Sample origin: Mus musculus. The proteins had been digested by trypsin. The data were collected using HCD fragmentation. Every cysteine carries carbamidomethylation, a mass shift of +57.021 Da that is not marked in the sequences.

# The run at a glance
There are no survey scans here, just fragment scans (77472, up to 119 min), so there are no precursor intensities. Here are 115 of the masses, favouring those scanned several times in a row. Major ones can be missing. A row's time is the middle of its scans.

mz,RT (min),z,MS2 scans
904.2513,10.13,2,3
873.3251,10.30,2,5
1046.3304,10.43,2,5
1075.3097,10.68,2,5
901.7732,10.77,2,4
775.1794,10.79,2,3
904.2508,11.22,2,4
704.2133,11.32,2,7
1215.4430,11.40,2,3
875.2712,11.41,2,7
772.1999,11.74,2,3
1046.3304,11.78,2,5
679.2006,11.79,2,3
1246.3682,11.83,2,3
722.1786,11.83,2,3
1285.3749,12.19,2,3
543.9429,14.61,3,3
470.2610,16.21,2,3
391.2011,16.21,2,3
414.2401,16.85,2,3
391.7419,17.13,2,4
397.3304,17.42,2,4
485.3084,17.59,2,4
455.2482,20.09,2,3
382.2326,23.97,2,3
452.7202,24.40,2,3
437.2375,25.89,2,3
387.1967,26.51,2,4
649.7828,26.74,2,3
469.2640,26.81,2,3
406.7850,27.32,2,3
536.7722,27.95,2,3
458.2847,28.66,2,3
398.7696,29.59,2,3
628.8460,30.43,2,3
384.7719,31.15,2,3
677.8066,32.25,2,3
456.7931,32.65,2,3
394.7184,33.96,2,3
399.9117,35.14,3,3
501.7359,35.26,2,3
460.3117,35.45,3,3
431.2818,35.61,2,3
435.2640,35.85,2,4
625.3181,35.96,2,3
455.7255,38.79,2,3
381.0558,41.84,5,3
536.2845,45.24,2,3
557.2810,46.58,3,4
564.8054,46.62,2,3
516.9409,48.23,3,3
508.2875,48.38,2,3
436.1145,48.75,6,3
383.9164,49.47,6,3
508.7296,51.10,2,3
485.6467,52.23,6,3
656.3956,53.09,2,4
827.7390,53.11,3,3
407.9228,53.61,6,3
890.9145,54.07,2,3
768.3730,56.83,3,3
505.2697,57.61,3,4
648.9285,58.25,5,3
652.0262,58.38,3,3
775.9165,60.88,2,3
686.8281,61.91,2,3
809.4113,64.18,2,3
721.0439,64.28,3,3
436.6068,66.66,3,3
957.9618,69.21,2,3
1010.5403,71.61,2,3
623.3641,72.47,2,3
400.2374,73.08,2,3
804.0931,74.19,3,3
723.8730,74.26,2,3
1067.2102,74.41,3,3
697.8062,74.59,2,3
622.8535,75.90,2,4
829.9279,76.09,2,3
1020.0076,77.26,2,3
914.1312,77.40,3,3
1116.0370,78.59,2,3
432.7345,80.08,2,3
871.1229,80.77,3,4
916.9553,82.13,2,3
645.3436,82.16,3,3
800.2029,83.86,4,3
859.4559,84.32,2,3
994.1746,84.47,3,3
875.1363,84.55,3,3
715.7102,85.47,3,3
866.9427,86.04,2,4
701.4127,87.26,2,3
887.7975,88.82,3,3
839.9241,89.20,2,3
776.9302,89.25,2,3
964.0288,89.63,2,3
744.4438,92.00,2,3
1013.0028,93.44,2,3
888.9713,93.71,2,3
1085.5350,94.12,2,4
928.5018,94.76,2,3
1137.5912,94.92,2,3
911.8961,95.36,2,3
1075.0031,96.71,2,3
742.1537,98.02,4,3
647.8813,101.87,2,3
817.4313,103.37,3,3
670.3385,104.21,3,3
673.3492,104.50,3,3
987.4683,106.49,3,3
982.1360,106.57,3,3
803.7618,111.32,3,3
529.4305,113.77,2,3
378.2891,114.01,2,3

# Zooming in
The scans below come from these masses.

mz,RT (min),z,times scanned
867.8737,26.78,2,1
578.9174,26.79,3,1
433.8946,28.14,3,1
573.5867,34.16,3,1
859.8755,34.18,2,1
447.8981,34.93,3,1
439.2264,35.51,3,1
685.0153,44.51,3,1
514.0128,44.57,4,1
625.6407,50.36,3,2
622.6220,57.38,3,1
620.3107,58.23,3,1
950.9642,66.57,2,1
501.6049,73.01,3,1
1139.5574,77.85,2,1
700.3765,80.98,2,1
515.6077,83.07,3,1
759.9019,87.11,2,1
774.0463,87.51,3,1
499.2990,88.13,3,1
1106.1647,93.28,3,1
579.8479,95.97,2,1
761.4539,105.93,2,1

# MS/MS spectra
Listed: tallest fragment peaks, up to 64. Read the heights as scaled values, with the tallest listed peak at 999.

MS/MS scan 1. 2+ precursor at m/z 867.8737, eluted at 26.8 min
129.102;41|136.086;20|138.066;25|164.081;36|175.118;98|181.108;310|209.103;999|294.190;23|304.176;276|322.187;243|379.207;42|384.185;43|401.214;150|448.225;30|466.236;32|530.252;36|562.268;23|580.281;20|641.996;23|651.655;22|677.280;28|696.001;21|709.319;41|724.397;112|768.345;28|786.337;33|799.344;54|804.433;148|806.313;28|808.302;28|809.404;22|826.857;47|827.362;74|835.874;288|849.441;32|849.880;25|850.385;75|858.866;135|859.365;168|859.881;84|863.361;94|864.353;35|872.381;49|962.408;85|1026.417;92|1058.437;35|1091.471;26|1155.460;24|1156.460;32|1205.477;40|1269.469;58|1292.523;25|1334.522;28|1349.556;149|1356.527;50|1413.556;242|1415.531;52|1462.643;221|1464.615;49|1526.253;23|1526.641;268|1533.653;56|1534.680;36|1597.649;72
Assigned peaks:
  175.118 y1+
  181.108 a2+
  209.103 b2+
  294.190 a3+
  304.176 b3-H2O+
  322.187 b3+
  379.207 b4+
  384.185 y3-NH3+
  401.214 y3+
  448.225 b5-H2O+
  466.236 b5+
  530.252 y4+
  562.268 b6-H2O+
  580.281 b6+
  677.280 y5+
  709.319 b7+
  799.344 y14++
  835.874 precursor-CH4SO++
  858.866 precursor-H2O++
  859.365 precursor-NH3++
  863.361 y7+
  872.381 b8+
  1026.417 y8+
  1058.437 b10+
  1155.460 y9+
  1156.460 y9+ iso1
  1205.477 b11+
  1334.522 b12+
  1349.556 y12-CH4SO+
  1356.527 y11+
  1413.556 y12+
  1462.643 y13-CH4SO+
  1526.641 y13+
  1597.649 y14+
Putative peptide: HAIGSNEYGEM[Oxidation]EPER (99%)

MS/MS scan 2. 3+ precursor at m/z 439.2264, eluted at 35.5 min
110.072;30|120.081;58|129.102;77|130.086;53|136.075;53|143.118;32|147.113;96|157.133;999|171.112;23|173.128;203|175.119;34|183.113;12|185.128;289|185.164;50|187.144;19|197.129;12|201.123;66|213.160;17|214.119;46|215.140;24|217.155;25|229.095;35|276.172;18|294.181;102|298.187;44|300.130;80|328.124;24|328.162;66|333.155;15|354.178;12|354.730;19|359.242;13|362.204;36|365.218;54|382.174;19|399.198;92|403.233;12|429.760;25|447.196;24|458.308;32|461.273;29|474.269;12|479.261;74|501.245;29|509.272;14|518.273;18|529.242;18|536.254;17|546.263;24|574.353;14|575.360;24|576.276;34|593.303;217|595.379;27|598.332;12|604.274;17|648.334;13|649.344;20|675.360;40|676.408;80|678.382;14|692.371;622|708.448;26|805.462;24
Assigned peaks:
  110.072 imm. H
  129.102 y1-H2O+
  130.086 y1-NH3+
  136.075 imm. Y
  147.113 y1+
  536.254 b4+
  576.276 b9-H2O++
  649.344 b5+
Putative peptide: H[Oxidation]RPELIEYDK (25%) or HRP[Oxidation]ELIEYDK (5%)

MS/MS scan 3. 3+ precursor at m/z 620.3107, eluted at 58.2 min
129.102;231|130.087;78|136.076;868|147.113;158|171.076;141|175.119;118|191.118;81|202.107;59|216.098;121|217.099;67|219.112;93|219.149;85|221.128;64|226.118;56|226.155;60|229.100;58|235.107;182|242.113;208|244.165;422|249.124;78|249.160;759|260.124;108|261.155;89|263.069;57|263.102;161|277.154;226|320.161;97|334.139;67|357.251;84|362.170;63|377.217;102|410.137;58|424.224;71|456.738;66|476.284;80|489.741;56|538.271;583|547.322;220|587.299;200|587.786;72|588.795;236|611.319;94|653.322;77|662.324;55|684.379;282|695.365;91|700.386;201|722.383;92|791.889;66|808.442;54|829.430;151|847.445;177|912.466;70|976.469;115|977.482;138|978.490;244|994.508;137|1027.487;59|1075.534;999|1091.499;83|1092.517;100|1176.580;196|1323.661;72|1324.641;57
Assigned peaks:
  136.076 imm. Y
  175.119 y1+
  191.118 int. AF-CO
  219.112 int. AF
  221.128 int. FT-CO
  229.100 int. PM
  242.113 int. STA-H2O
  249.124 int. FT
  249.160 a2+
  260.124 int. STA
  277.154 b2+
  320.161 int. TAF
  377.217 y3+
  424.224 y7++
  476.284 y4+
  489.741 y8++
  538.271 y9++
  547.322 y5+
  588.795 y10++
  653.322 y11-H2O++
  662.324 y11++
  684.379 y6+
  791.889 y14++
  829.430 y7-H2O+
  847.445 y7+
  978.490 y8+
  1075.534 y9+
  1176.580 y10+
  1323.661 y11+
Putative peptide: IYSTAFTPMYHAVTTR (99%)
Probable co-eluting peptide: FDM[Oxidation]ELDDLPK (2+, m/z 619.78): y1+ 147.113, y2+ 244.165, b2+ 263.102, y3+ 357.251, b3+ 410.137, y6+ 700.386, y8+ 976.469, y9+ 1091.499

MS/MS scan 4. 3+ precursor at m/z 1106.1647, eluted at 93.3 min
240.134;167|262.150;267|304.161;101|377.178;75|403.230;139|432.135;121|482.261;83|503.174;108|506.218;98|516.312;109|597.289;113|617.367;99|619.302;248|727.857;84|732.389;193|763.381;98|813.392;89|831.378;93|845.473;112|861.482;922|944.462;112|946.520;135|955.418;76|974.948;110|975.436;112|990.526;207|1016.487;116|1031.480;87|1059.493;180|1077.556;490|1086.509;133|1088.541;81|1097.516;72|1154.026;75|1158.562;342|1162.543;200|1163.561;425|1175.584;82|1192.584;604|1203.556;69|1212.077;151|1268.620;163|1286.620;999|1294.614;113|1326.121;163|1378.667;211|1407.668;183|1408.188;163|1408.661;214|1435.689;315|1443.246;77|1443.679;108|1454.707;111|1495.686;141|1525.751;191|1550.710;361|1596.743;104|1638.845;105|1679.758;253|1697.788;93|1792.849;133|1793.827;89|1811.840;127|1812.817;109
Assigned peaks:
  262.150 y2+
  377.178 y3+
  432.135 b4+
  503.174 b5+
  506.218 y4+
  619.302 y5+
  732.389 y6+
  845.473 y7+
  946.520 y8+
  974.948 y17++
  1031.480 y18++
  1088.541 y9-H2O+
  1154.026 y20-NH3++
  1162.543 y20++
  1163.561 y10+
  1203.556 y21-NH3++
  1212.077 y21++
  1268.620 y22++
  1294.614 y11+
  1326.121 y23++
  1407.668 y24++
  1408.661 y12+
  1495.686 y13+
  1596.743 y14+
  1679.758 y15-H2O+
  1697.788 y15+
  1793.827 y16-H2O+
  1811.840 y16+
Putative peptide: NSDDAYDLVFDLHNTTSNMGCTLILEDSR (99%)
Probable co-eluting peptide: TVCIYGHLDVQPAALEDGWDSEPFTLVER (3+, m/z 1106.53): y2+ 304.161, y3+ 403.230, y4+ 516.312, y5+ 617.367, b7+ 831.378, y7+ 861.482, b8+ 944.462, y8+ 990.526, b9+ 1059.493, y9+ 1077.556, b10+ 1158.562, y10+ 1192.584, b11+ 1286.620, y11+ 1378.667, y12+ 1435.689, b13+ 1454.707, b14+ 1525.751, y13+ 1550.710, y15+ 1792.849

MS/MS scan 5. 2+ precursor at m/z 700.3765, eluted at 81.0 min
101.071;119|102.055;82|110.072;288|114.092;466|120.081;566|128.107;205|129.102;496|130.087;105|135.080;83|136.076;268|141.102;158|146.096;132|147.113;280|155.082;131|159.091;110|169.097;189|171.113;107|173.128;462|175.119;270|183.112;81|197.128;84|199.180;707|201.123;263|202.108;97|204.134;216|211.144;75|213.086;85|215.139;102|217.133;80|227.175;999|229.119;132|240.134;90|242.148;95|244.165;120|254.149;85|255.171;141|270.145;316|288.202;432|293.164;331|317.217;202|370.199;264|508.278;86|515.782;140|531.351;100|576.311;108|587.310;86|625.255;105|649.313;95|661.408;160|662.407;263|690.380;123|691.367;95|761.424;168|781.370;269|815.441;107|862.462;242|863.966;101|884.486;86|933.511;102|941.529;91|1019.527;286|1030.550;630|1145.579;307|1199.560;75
Assigned peaks:
  114.092 a1+
  175.119 y1+
  227.175 a2+
  255.171 b2+
  270.145 int. PAT
  288.202 y2+
  370.199 b3+
  515.782 y10++
  690.380 y6+
  691.367 precursor-H2O++
  761.424 y7+
  862.462 y8+
  933.511 y9+
  1030.550 y10+
  1145.579 y11+
Putative peptide: [Acetyl]-VIDPATATSVDLR (80%)

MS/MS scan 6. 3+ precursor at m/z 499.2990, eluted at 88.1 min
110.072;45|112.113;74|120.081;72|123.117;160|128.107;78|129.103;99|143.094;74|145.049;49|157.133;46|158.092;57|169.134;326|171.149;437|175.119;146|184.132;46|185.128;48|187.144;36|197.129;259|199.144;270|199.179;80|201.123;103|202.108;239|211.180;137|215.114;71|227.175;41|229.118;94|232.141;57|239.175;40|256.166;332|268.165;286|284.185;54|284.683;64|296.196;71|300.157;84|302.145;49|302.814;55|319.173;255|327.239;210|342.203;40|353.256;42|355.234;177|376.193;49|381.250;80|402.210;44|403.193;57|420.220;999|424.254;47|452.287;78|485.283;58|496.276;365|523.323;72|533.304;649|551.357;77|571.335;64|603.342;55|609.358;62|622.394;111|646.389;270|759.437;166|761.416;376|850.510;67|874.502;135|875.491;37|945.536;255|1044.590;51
Assigned peaks:
  157.133 int. AL-CO
  158.092 y1-NH3+
  169.134 int. VP-CO
  171.149 a2+
  175.119 y1+
  185.128 int. AL
  197.129 int. VP
  199.144 b2+
  199.179 int. LI-CO
  201.123 int. LD-CO
  215.114 y2-NH3+
  227.175 int. LI
  229.118 int. LD
  232.141 y2+
  256.166 b3+
  268.165 int. PVA
  296.196 int. VPV
  300.157 int. ALD
  302.145 y3-NH3+
  319.173 y3+
  327.239 a4+
  342.203 int. LDL
  355.234 b4+
  381.250 int. PVAL
  402.210 y4-H2O+
  403.193 y4-NH3+
  420.220 y4+
  452.287 b5+
  496.276 int. PVALD
  533.304 y5+
  551.357 b6+
  571.335 y11++
  609.358 int. PVALDL
  622.394 b7+
  646.389 y6+
  761.416 y7+
  850.510 b9+
  874.502 y8+
  945.536 y9+
Putative peptide: VVGVPVALDLITSGR (99%)

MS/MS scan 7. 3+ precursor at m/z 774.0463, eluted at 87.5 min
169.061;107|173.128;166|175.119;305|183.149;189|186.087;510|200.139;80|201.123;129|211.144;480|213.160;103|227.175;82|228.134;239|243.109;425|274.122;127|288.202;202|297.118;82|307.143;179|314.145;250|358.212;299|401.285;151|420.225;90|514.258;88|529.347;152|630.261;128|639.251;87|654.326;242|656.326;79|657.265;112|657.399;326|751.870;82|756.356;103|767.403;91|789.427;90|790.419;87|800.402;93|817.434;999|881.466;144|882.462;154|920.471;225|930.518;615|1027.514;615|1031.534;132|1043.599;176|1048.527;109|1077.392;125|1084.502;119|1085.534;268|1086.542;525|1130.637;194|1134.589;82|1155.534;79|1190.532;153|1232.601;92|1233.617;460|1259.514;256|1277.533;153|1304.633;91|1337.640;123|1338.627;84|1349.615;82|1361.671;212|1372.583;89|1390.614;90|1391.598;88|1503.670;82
Assigned peaks:
  175.119 y1+
  288.202 y2+
  401.285 y3+
  529.347 y4+
  630.261 b10-H2O++
  639.251 b5-H2O+
  657.265 b5+
  657.399 y5+
  800.402 y6-NH3+
  817.434 y6+
  930.518 y7+
  1043.599 y8+
  1077.392 b8+
  1130.637 y9+
  1259.514 b10-H2O+
  1277.533 b10+
  1372.583 b11-H2O+
  1390.614 b11+
  1503.670 b12+
Putative peptide: [Acetyl]-ENFSHPYCLSLLCQQILR (50%)

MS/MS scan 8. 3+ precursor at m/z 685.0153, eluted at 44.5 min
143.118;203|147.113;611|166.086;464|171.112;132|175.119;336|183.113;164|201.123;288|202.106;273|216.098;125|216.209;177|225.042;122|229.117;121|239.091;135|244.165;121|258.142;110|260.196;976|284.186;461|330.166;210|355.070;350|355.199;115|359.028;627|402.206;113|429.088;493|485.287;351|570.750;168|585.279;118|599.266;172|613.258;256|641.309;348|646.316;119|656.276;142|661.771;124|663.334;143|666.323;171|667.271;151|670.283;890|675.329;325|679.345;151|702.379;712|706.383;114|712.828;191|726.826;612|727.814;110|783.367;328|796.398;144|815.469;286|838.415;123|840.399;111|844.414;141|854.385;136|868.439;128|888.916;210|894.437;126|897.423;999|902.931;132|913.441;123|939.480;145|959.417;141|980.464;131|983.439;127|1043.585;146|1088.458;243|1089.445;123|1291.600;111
Assigned peaks:
  147.113 y1+
  260.196 y2+
  613.258 b10++
  661.771 b11-NH3++
  670.283 b11++
  726.826 b12++
  783.367 b13++
  888.916 b15-NH3++
  897.423 b15++
  959.417 b8+
  1088.458 b9+
Putative peptide: SDTERQNQEHNILLDIK (99%)

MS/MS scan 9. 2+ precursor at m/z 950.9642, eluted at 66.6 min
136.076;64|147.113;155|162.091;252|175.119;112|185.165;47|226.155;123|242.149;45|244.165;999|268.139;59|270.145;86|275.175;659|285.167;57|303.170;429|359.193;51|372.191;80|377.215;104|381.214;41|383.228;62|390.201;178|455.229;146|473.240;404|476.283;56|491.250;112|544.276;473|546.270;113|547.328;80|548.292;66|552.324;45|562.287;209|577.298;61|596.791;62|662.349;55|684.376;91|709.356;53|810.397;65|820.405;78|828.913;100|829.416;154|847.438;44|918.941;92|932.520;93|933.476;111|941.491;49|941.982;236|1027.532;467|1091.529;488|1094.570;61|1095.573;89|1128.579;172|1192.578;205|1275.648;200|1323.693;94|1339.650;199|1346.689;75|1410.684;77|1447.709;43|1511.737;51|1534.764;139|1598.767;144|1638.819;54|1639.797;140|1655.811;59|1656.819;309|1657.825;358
Relative to scan 3, this peptide measures about 42.00 Da heavier. Shared peaks include that scan's y1+, y3+, y4+, y5+, y6+ and y7+.
Assigned peaks:
  136.076 imm. Y
  175.119 y1+
  275.175 a2+
  303.170 b2+
  372.191 b3-H2O+
  377.215 y3+
  390.201 b3+
  473.240 b4-H2O+
  476.283 y4+
  491.250 b4+
  544.276 b5-H2O+
  546.270 y9++
  547.328 y5+
  562.287 b5+
  596.791 y10++
  684.376 y6+
  709.356 b6+
  810.397 b7+
  847.438 y7+
  1027.532 y9-CH4SO+
  1091.529 y9+
  1128.579 y10-CH4SO+
  1192.578 y10+
  1275.648 y11-CH4SO+
  1339.650 y11+
  1346.689 y12-CH4SO+
  1410.684 y12+
  1511.737 y13+
  1534.764 y14-CH4SO+
  1598.767 y14+
Putative peptide: [Delta:H(2)C(2)]-IYSTAFTPM[Oxidation]YHAVTTR (85%)

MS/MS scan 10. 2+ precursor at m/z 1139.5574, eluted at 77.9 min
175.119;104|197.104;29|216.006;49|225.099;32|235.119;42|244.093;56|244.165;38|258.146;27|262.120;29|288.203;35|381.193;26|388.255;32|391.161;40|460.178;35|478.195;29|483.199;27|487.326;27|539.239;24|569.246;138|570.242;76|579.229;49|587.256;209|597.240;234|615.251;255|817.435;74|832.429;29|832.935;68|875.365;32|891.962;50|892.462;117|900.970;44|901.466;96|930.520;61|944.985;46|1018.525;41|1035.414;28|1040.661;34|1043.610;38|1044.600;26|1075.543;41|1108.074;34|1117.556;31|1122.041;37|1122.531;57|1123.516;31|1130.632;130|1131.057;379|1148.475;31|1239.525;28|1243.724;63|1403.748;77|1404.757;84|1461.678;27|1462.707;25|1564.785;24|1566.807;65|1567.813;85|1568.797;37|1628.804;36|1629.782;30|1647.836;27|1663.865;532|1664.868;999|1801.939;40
Assigned peaks:
  175.119 y1+
  197.104 int. SH-CO
  225.099 int. SH
  235.119 int. HP
  244.093 b2+
  262.120 int. NF
  288.203 y2+
  391.161 b3+
  460.178 b4-H2O+
  478.195 b4+
  587.256 a5+
  597.240 b5-H2O+
  615.251 b5+
  817.435 y6+
  832.429 y13++
  875.365 b7+
  891.962 y14-H2O++
  892.462 y14-NH3++
  900.970 y14++
  930.520 y7+
  1035.414 b8+
  1043.610 y8+
  1130.632 y9+
  1131.057 precursor-NH3++
  1148.475 b9+
  1243.724 y10+
  1403.748 y11+
  1404.757 y11+ iso1
  1461.678 b12+
  1566.807 y12+
  1567.813 y12+ iso1
  1663.865 y13+
  1664.868 y13+ iso1
Putative peptide: ENFSHPYCLSLLCQQILR (99%)

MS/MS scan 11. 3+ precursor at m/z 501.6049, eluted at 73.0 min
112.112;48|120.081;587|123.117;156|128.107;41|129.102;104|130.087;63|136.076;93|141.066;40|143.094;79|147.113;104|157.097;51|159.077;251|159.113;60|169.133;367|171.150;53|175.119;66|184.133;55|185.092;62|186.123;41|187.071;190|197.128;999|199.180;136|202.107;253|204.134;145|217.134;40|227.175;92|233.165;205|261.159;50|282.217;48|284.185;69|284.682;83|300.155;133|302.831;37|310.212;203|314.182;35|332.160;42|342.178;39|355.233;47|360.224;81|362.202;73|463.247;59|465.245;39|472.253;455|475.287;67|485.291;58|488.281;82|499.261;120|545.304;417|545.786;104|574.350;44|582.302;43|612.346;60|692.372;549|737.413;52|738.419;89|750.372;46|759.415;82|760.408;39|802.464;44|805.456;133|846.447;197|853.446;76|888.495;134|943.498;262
Assigned peaks:
  120.081 imm. F
  129.102 y1-H2O+
  130.087 y1-NH3+
  147.113 y1+
  159.077 a2+
  187.071 b2+
  300.155 b3+
  332.160 int. FPS
  362.202 y3+
  463.247 y8-H2O++
  472.253 y8++
  499.261 y4+
  545.786 y9++
  582.302 int. PSFIH
  612.346 y5+
  759.415 y6+
  846.447 y7+
  943.498 y8+
Putative peptide: DAILFPSFIHSQK (50%) or DALLFPSFIHSQK (50%)

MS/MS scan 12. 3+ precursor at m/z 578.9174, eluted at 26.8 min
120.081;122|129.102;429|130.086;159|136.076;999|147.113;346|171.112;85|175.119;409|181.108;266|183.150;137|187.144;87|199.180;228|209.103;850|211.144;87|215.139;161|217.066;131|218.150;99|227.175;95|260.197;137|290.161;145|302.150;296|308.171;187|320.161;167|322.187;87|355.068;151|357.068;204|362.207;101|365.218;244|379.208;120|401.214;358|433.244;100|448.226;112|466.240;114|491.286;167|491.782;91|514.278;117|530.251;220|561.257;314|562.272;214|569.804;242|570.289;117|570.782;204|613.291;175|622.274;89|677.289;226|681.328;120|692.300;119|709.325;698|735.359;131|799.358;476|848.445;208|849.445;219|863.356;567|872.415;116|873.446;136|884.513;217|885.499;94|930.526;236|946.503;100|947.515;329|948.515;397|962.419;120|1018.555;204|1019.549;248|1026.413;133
The same neutral mass as scan 1, in a different charge state and at about the same time. The peaks in common include scan 1's b5+, b7+, y1+, y3+, y4+, y5+, y7+ and y8+.
Assigned peaks:
  136.076 imm. Y
  171.112 int. IG
  175.119 y1+
  181.108 a2+
  209.103 b2+
  322.187 b3+
  379.208 b4+
  401.214 y3+
  448.226 b5-H2O+
  466.240 b5+
  530.251 y4+
  562.272 b6-H2O+
  613.291 y5-CH4SO+
  677.289 y5+
  681.328 a7+
  692.300 b7-NH3+
  709.325 b7+
  799.358 y7-CH4SO+
  863.356 y7+
  962.419 y8-CH4SO+
  1026.413 y8+
Putative peptide: HAIGSNEYGEM[Oxidation]EPER (99%)

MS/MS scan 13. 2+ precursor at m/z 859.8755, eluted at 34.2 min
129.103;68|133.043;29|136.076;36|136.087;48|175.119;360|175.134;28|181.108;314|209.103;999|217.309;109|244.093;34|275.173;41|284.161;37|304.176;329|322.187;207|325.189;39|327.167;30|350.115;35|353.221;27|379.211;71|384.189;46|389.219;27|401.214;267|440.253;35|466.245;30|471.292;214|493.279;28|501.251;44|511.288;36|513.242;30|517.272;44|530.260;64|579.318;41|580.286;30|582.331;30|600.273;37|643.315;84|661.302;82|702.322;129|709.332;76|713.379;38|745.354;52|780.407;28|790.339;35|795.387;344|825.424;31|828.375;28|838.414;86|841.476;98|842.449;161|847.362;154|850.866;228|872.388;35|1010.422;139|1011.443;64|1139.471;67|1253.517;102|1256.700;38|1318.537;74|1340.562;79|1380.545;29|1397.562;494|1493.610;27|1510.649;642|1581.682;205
Against scan 12, this peptide measures about 15.99 Da lighter. Shared peaks include scan 12's b2+, b3+, b4+, b5+, b7+, y1+, y3+ and y4+. Moved by the same mass: that scan's y5+ to 661.302, y7+ to 847.362, y8+ to 1010.422.
Assigned peaks:
  136.076 imm. Y
  175.119 y1+
  181.108 a2+
  209.103 b2+
  244.093 int. NE
  304.176 b3-H2O+
  322.187 b3+
  379.211 b4+
  384.189 y3-NH3+
  401.214 y3+
  466.245 b5+
  530.260 y4+
  580.286 b6+
  661.302 y5+
  709.332 b7+
  790.339 y6+
  847.362 y7+
  850.866 precursor-H2O++
  872.388 b8+
  1010.422 y8+
  1139.471 y9+
  1253.517 y10+
  1318.537 b12+
  1340.562 y11+
  1380.545 y12-NH3+
  1397.562 y12+
  1493.610 y13-NH3+
  1510.649 y13+
  1581.682 y14+
Putative peptide: HAIGSNEYGEMEPER (99%)

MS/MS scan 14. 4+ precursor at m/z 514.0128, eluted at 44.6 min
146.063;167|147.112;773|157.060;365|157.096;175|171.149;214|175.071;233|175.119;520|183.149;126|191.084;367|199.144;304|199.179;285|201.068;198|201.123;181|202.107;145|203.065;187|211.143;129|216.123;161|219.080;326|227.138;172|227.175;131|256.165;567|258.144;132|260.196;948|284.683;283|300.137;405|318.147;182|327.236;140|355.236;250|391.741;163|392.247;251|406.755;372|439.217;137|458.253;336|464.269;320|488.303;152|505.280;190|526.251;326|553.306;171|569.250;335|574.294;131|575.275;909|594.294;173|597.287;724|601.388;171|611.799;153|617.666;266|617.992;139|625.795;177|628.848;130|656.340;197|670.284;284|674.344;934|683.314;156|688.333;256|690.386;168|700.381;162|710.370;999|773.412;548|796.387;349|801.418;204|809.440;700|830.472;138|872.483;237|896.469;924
Same neutral mass as scan 8, at another charge and at about the same time. Recurring here: that scan's b11++, y1+ and y2+.
Assigned peaks:
  147.112 y1+
  175.071 a2+
  203.065 b2+
  260.196 y2+
  488.303 y4+
  601.388 y5+
  617.666 y15+++
  670.284 b11++
Putative peptide: SDTERQNQEHNILLDIK (90%)
Probable co-eluting peptide: GVVVVGVEDR (2+, m/z 514.79): b2+ 157.096, y1+ 175.119, b3+ 256.165, b4+ 355.236, y5+ 575.275, y6+ 674.344, y7+ 773.412, y8+ 872.483

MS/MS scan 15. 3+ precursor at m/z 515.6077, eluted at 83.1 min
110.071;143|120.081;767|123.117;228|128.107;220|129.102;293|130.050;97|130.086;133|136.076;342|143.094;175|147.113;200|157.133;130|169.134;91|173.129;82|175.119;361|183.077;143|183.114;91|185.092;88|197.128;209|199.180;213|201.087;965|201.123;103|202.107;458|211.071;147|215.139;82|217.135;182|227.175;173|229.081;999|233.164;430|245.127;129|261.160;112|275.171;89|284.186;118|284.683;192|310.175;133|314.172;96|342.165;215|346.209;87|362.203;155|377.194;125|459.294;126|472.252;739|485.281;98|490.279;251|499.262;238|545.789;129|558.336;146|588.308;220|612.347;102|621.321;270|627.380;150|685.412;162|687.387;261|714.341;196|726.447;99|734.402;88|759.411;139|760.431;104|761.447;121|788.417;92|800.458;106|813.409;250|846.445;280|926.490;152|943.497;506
Assigned peaks:
  110.071 imm. H
  120.081 imm. F
  129.102 y1-H2O+
  130.050 a1+
  130.086 y1-NH3+
  147.113 y1+
  185.092 int. PS
  199.180 int. IL-CO
  201.087 a2+
  211.071 b2-H2O+
  217.135 int. FP-CO
  227.175 int. IL
  229.081 b2+
  233.164 int. LF-CO
  245.127 int. FP
  261.160 int. LF
  275.171 y2+
  314.172 a3+
  342.165 b3+
  362.203 y3+
  472.252 y8++
  499.262 y4+
  545.789 y9++
  612.347 y5+
  759.411 y6+
  846.445 y7+
  943.497 y8+
Putative peptide: [Acetyl]-DAILFPSFIHSQK (40%) or [Acetyl]-DALLFPSFIHSQK (40%)

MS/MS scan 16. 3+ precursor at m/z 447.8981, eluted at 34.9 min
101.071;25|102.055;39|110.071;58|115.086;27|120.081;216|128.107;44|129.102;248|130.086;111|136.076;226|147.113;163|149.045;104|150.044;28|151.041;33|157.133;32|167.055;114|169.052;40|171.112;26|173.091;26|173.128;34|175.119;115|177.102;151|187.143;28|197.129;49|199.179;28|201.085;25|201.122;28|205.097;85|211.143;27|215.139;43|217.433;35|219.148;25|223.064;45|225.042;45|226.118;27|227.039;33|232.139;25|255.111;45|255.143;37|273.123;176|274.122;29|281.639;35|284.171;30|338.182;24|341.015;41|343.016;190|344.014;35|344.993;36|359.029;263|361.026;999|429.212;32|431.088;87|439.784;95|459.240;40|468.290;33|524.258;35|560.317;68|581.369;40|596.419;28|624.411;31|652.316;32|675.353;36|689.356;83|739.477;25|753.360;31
Assigned peaks: no assignments
Putative peptide: no reliable match

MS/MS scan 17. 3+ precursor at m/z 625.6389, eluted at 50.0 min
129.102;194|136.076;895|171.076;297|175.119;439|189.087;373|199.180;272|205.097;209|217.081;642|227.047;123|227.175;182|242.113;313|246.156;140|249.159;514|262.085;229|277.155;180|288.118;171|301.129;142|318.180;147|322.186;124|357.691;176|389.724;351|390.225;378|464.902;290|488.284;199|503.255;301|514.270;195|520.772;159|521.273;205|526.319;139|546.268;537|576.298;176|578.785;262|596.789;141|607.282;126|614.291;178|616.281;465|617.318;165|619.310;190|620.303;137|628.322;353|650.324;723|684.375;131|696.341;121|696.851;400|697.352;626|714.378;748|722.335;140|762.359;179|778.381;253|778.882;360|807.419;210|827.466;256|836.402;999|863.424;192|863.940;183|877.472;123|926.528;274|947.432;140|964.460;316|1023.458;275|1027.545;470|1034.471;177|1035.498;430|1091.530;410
Assigned peaks:
  136.076 imm. Y
  175.119 y1+
  262.085 b2+
  357.691 y6++
  488.284 y4+
  617.318 y5+
  697.352 y6-NH3+
  714.378 y6+
  807.419 y14++
  827.466 y7+
  926.528 y8+
Putative peptide: TCAYTNHTVLPEALER (90%)

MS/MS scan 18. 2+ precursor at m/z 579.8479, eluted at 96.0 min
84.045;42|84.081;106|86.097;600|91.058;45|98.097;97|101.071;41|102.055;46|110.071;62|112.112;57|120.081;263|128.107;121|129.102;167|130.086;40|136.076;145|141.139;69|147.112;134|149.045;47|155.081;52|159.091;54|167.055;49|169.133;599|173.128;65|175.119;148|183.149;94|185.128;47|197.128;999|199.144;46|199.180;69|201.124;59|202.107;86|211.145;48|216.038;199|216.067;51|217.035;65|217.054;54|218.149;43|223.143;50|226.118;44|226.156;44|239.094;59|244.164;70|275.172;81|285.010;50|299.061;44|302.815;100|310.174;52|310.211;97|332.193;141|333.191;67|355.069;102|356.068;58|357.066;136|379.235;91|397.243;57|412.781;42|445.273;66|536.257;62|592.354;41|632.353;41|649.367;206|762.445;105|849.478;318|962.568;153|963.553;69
Assigned peaks:
  84.081 imm. K-NH3
  86.097 imm. L/I
  98.097 a1+
  120.081 imm. F
  129.102 y1-H2O+
  130.086 y1-NH3+
  147.112 y1+
  169.133 a2+
  185.128 int. AI
  197.128 b2+
  201.124 y2-NH3+
  218.149 y2+
  275.172 y3+
  310.211 b3+
  332.193 y4+
  379.235 b4-H2O+
  397.243 b4+
  445.273 y5+
  592.354 y6+
  649.367 y7+
  762.445 y8+
  849.478 y9+
  962.568 y10+
Putative peptide: [Delta:H(2)C(2)]-VAISLGFLGGAK (85%)

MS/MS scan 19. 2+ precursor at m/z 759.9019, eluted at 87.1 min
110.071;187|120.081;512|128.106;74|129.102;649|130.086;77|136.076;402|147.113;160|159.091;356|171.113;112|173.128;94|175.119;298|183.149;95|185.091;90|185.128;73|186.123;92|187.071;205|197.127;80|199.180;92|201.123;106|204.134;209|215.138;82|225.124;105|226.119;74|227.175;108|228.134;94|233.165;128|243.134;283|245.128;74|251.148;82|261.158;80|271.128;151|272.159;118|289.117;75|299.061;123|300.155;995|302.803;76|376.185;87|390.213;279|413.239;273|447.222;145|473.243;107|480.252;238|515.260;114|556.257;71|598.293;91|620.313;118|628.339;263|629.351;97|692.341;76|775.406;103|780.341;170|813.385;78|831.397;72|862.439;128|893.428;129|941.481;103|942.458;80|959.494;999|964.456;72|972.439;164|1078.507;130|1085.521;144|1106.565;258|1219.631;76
Assigned peaks:
  110.071 imm. H
  120.081 imm. F
  129.102 y1-H2O+
  130.086 y1-NH3+
  147.113 y1+
  185.091 int. PS
  185.128 int. AI
  187.071 b2+
  199.180 int. IL-CO
  227.175 int. IL
  233.165 int. LF-CO
  245.128 int. FP
  261.158 int. LF
  272.159 a3+
  300.155 b3+
  413.239 b4+
  480.252 y8++
  515.260 y4+
  598.293 int. PSFIH[Oxidation]
  628.339 y5+
  775.406 y6+
  862.439 y7+
  941.481 y8-H2O+
  942.458 y8-NH3+
  959.494 y8+
  1106.565 y9+
  1219.631 y10+
Putative peptide: DAILFPSFIH[Oxidation]SQK (35%) or DALLFPSFIH[Oxidation]SQK (35%)

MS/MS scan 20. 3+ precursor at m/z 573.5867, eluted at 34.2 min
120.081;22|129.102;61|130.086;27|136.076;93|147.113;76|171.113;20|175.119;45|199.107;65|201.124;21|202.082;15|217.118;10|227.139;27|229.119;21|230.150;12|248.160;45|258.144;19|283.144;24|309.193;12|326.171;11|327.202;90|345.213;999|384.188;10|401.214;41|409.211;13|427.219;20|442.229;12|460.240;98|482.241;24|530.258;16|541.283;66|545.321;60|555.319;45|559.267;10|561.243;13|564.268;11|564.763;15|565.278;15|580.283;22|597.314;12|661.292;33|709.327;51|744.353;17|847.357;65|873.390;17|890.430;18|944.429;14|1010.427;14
Same neutral mass as scan 13, at another charge and at about the same time. Shared peaks include scan 13's b6+, b7+, y1+, y3+, y4+, y5+, y7+ and y8+.
Assigned peaks:
  136.076 imm. Y
  175.119 y1+
  384.188 y3-NH3+
  401.214 y3+
  530.258 y4+
  580.283 b6+
  661.292 y5+
  709.327 b7+
  847.357 y7+
  1010.427 y8+
Putative peptide: HAIGSNEYGEMEPER (99%)

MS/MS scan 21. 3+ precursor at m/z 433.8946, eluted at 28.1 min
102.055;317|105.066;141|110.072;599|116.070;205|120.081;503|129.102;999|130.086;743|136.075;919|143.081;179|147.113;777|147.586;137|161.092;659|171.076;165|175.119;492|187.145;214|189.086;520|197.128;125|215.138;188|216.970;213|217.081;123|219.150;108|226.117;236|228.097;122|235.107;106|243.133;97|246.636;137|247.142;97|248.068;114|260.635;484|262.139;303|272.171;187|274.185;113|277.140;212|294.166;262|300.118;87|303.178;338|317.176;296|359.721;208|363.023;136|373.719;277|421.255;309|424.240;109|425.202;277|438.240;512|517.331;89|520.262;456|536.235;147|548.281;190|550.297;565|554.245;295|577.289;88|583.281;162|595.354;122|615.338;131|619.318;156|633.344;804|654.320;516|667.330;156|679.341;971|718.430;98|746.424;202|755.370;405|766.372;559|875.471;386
Assigned peaks:
  102.055 imm. E
  110.072 imm. H
  129.102 y1-H2O+
  130.086 y1-NH3+
  136.075 imm. Y
  147.113 y1+
  147.586 b2++
  215.138 int. EL-CO
  243.133 int. EL
  260.635 b4++
  262.139 y2+
  277.140 b2-NH3+
  294.166 b2+
  317.176 b5++
  373.719 b6++
  425.202 y3+
  438.240 b7++
  520.262 b4+
  536.235 y4-H2O+
  554.245 y4+
  577.289 b9++
  615.338 b5-H2O+
  633.344 b5+
  667.330 y5+
  718.430 a6+
  746.424 b6+
  875.471 b7+
Putative peptide: HRPELIEYDK (99%)
Probable co-eluting peptide: TSEEFVR (2+, m/z 434.21): y1+ 175.119, b2+ 189.086, y2+ 274.185, y3+ 421.255, y4+ 550.297, y5+ 679.341, y6+ 766.372

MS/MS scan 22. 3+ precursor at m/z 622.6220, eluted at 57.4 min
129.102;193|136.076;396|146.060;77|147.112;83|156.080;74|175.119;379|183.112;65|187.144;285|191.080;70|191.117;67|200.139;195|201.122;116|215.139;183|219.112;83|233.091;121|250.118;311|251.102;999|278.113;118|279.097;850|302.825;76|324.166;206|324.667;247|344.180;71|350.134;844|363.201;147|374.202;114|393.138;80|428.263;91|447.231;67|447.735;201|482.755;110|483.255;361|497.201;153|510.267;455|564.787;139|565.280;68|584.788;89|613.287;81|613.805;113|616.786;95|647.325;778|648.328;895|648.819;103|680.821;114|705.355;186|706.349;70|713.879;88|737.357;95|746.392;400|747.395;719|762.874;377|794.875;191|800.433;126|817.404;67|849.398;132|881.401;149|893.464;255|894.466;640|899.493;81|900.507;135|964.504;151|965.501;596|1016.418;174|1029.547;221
Assigned peaks:
  136.076 imm. Y
  175.119 y1+
  250.118 a2+
  278.113 b2+
  393.138 b3+
  584.788 y9-CH4SO++
  616.786 y9++
  648.819 y10-CH4SO++
  680.821 y10++
  737.357 y11++
  762.874 y12-CH4SO++
  794.875 y12++
  817.404 y6-H2O+
Putative peptide: NYDIQYFSM[Oxidation]REIDR (90%)
Probable co-eluting peptide: DYAFVHFTSR (2+, m/z 621.80): b2+ 279.097, b3+ 350.134, y3+ 363.201, b4+ 497.201, y4+ 510.267, y5+ 647.325, y6+ 746.392, y7+ 893.464, y8+ 964.504

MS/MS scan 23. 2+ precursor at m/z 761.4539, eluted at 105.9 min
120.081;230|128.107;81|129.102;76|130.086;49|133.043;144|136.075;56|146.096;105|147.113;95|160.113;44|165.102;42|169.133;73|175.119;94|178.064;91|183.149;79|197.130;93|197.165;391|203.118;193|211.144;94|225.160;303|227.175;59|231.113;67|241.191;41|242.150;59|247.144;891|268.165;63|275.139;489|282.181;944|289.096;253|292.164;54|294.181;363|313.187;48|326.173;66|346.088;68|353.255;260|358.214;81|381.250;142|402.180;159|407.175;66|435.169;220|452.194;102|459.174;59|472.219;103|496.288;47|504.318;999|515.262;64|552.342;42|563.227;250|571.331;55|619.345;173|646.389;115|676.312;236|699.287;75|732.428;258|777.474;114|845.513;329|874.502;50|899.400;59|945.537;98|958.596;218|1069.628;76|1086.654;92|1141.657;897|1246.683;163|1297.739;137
Relative to scan 6, this peptide measures about 26.02 Da heavier. Recurring here: scan 6's y1+, y6+, y8+, y9+ and y11++. Shifted by that mass: that scan's b2+ to 225.160, b3+ to 282.181, b4+ to 381.250.
Assigned peaks:
  175.119 y1+
  197.165 a2+
  225.160 b2+
  268.165 int. PVA
  282.181 b3+
  353.255 a4+
  381.250 b4+
  571.331 y11++
  646.389 y6+
  874.502 y8+
  945.537 y9+
  1141.657 y11+
  1297.739 y13+
Putative peptide: [Delta:H(2)C(2)]-VVGVPVALDLITSGR (85%)

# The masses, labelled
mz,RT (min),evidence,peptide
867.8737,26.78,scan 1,HAIGSNEYGEM[Oxidation]EPER
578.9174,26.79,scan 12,HAIGSNEYGEM[Oxidation]EPER
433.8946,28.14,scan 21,HRPELIEYDK
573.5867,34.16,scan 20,HAIGSNEYGEMEPER
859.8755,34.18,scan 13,HAIGSNEYGEMEPER
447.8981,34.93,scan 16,not assigned
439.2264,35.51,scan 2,H[Oxidation]RPELIEYDK (only a guess)
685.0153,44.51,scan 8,SDTERQNQEHNILLDIK
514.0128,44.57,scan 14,SDTERQNQEHNILLDIK
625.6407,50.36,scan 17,TCAYTNHTVLPEALER
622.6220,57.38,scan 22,NYDIQYFSM[Oxidation]REIDR
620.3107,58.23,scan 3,IYSTAFTPMYHAVTTR
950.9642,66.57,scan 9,[Delta:H(2)C(2)]-IYSTAFTPM[Oxidation]YHAVTTR
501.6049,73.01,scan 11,DAILFPSFIHSQK (I or L uncertain)
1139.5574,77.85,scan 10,ENFSHPYCLSLLCQQILR
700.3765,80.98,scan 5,[Acetyl]-VIDPATATSVDLR (uncertain)
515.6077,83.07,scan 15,[Acetyl]-DAILFPSFIHSQK (only a guess)
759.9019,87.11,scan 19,DAILFPSFIH[Oxidation]SQK (only a guess)
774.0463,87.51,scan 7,[Acetyl]-ENFSHPYCLSLLCQQILR (uncertain)
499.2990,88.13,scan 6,VVGVPVALDLITSGR
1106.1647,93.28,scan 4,NSDDAYDLVFDLHNTTSNMGCTLILEDSR
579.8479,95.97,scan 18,[Delta:H(2)C(2)]-VAISLGFLGGAK
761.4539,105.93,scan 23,[Delta:H(2)C(2)]-VVGVPVALDLITSGR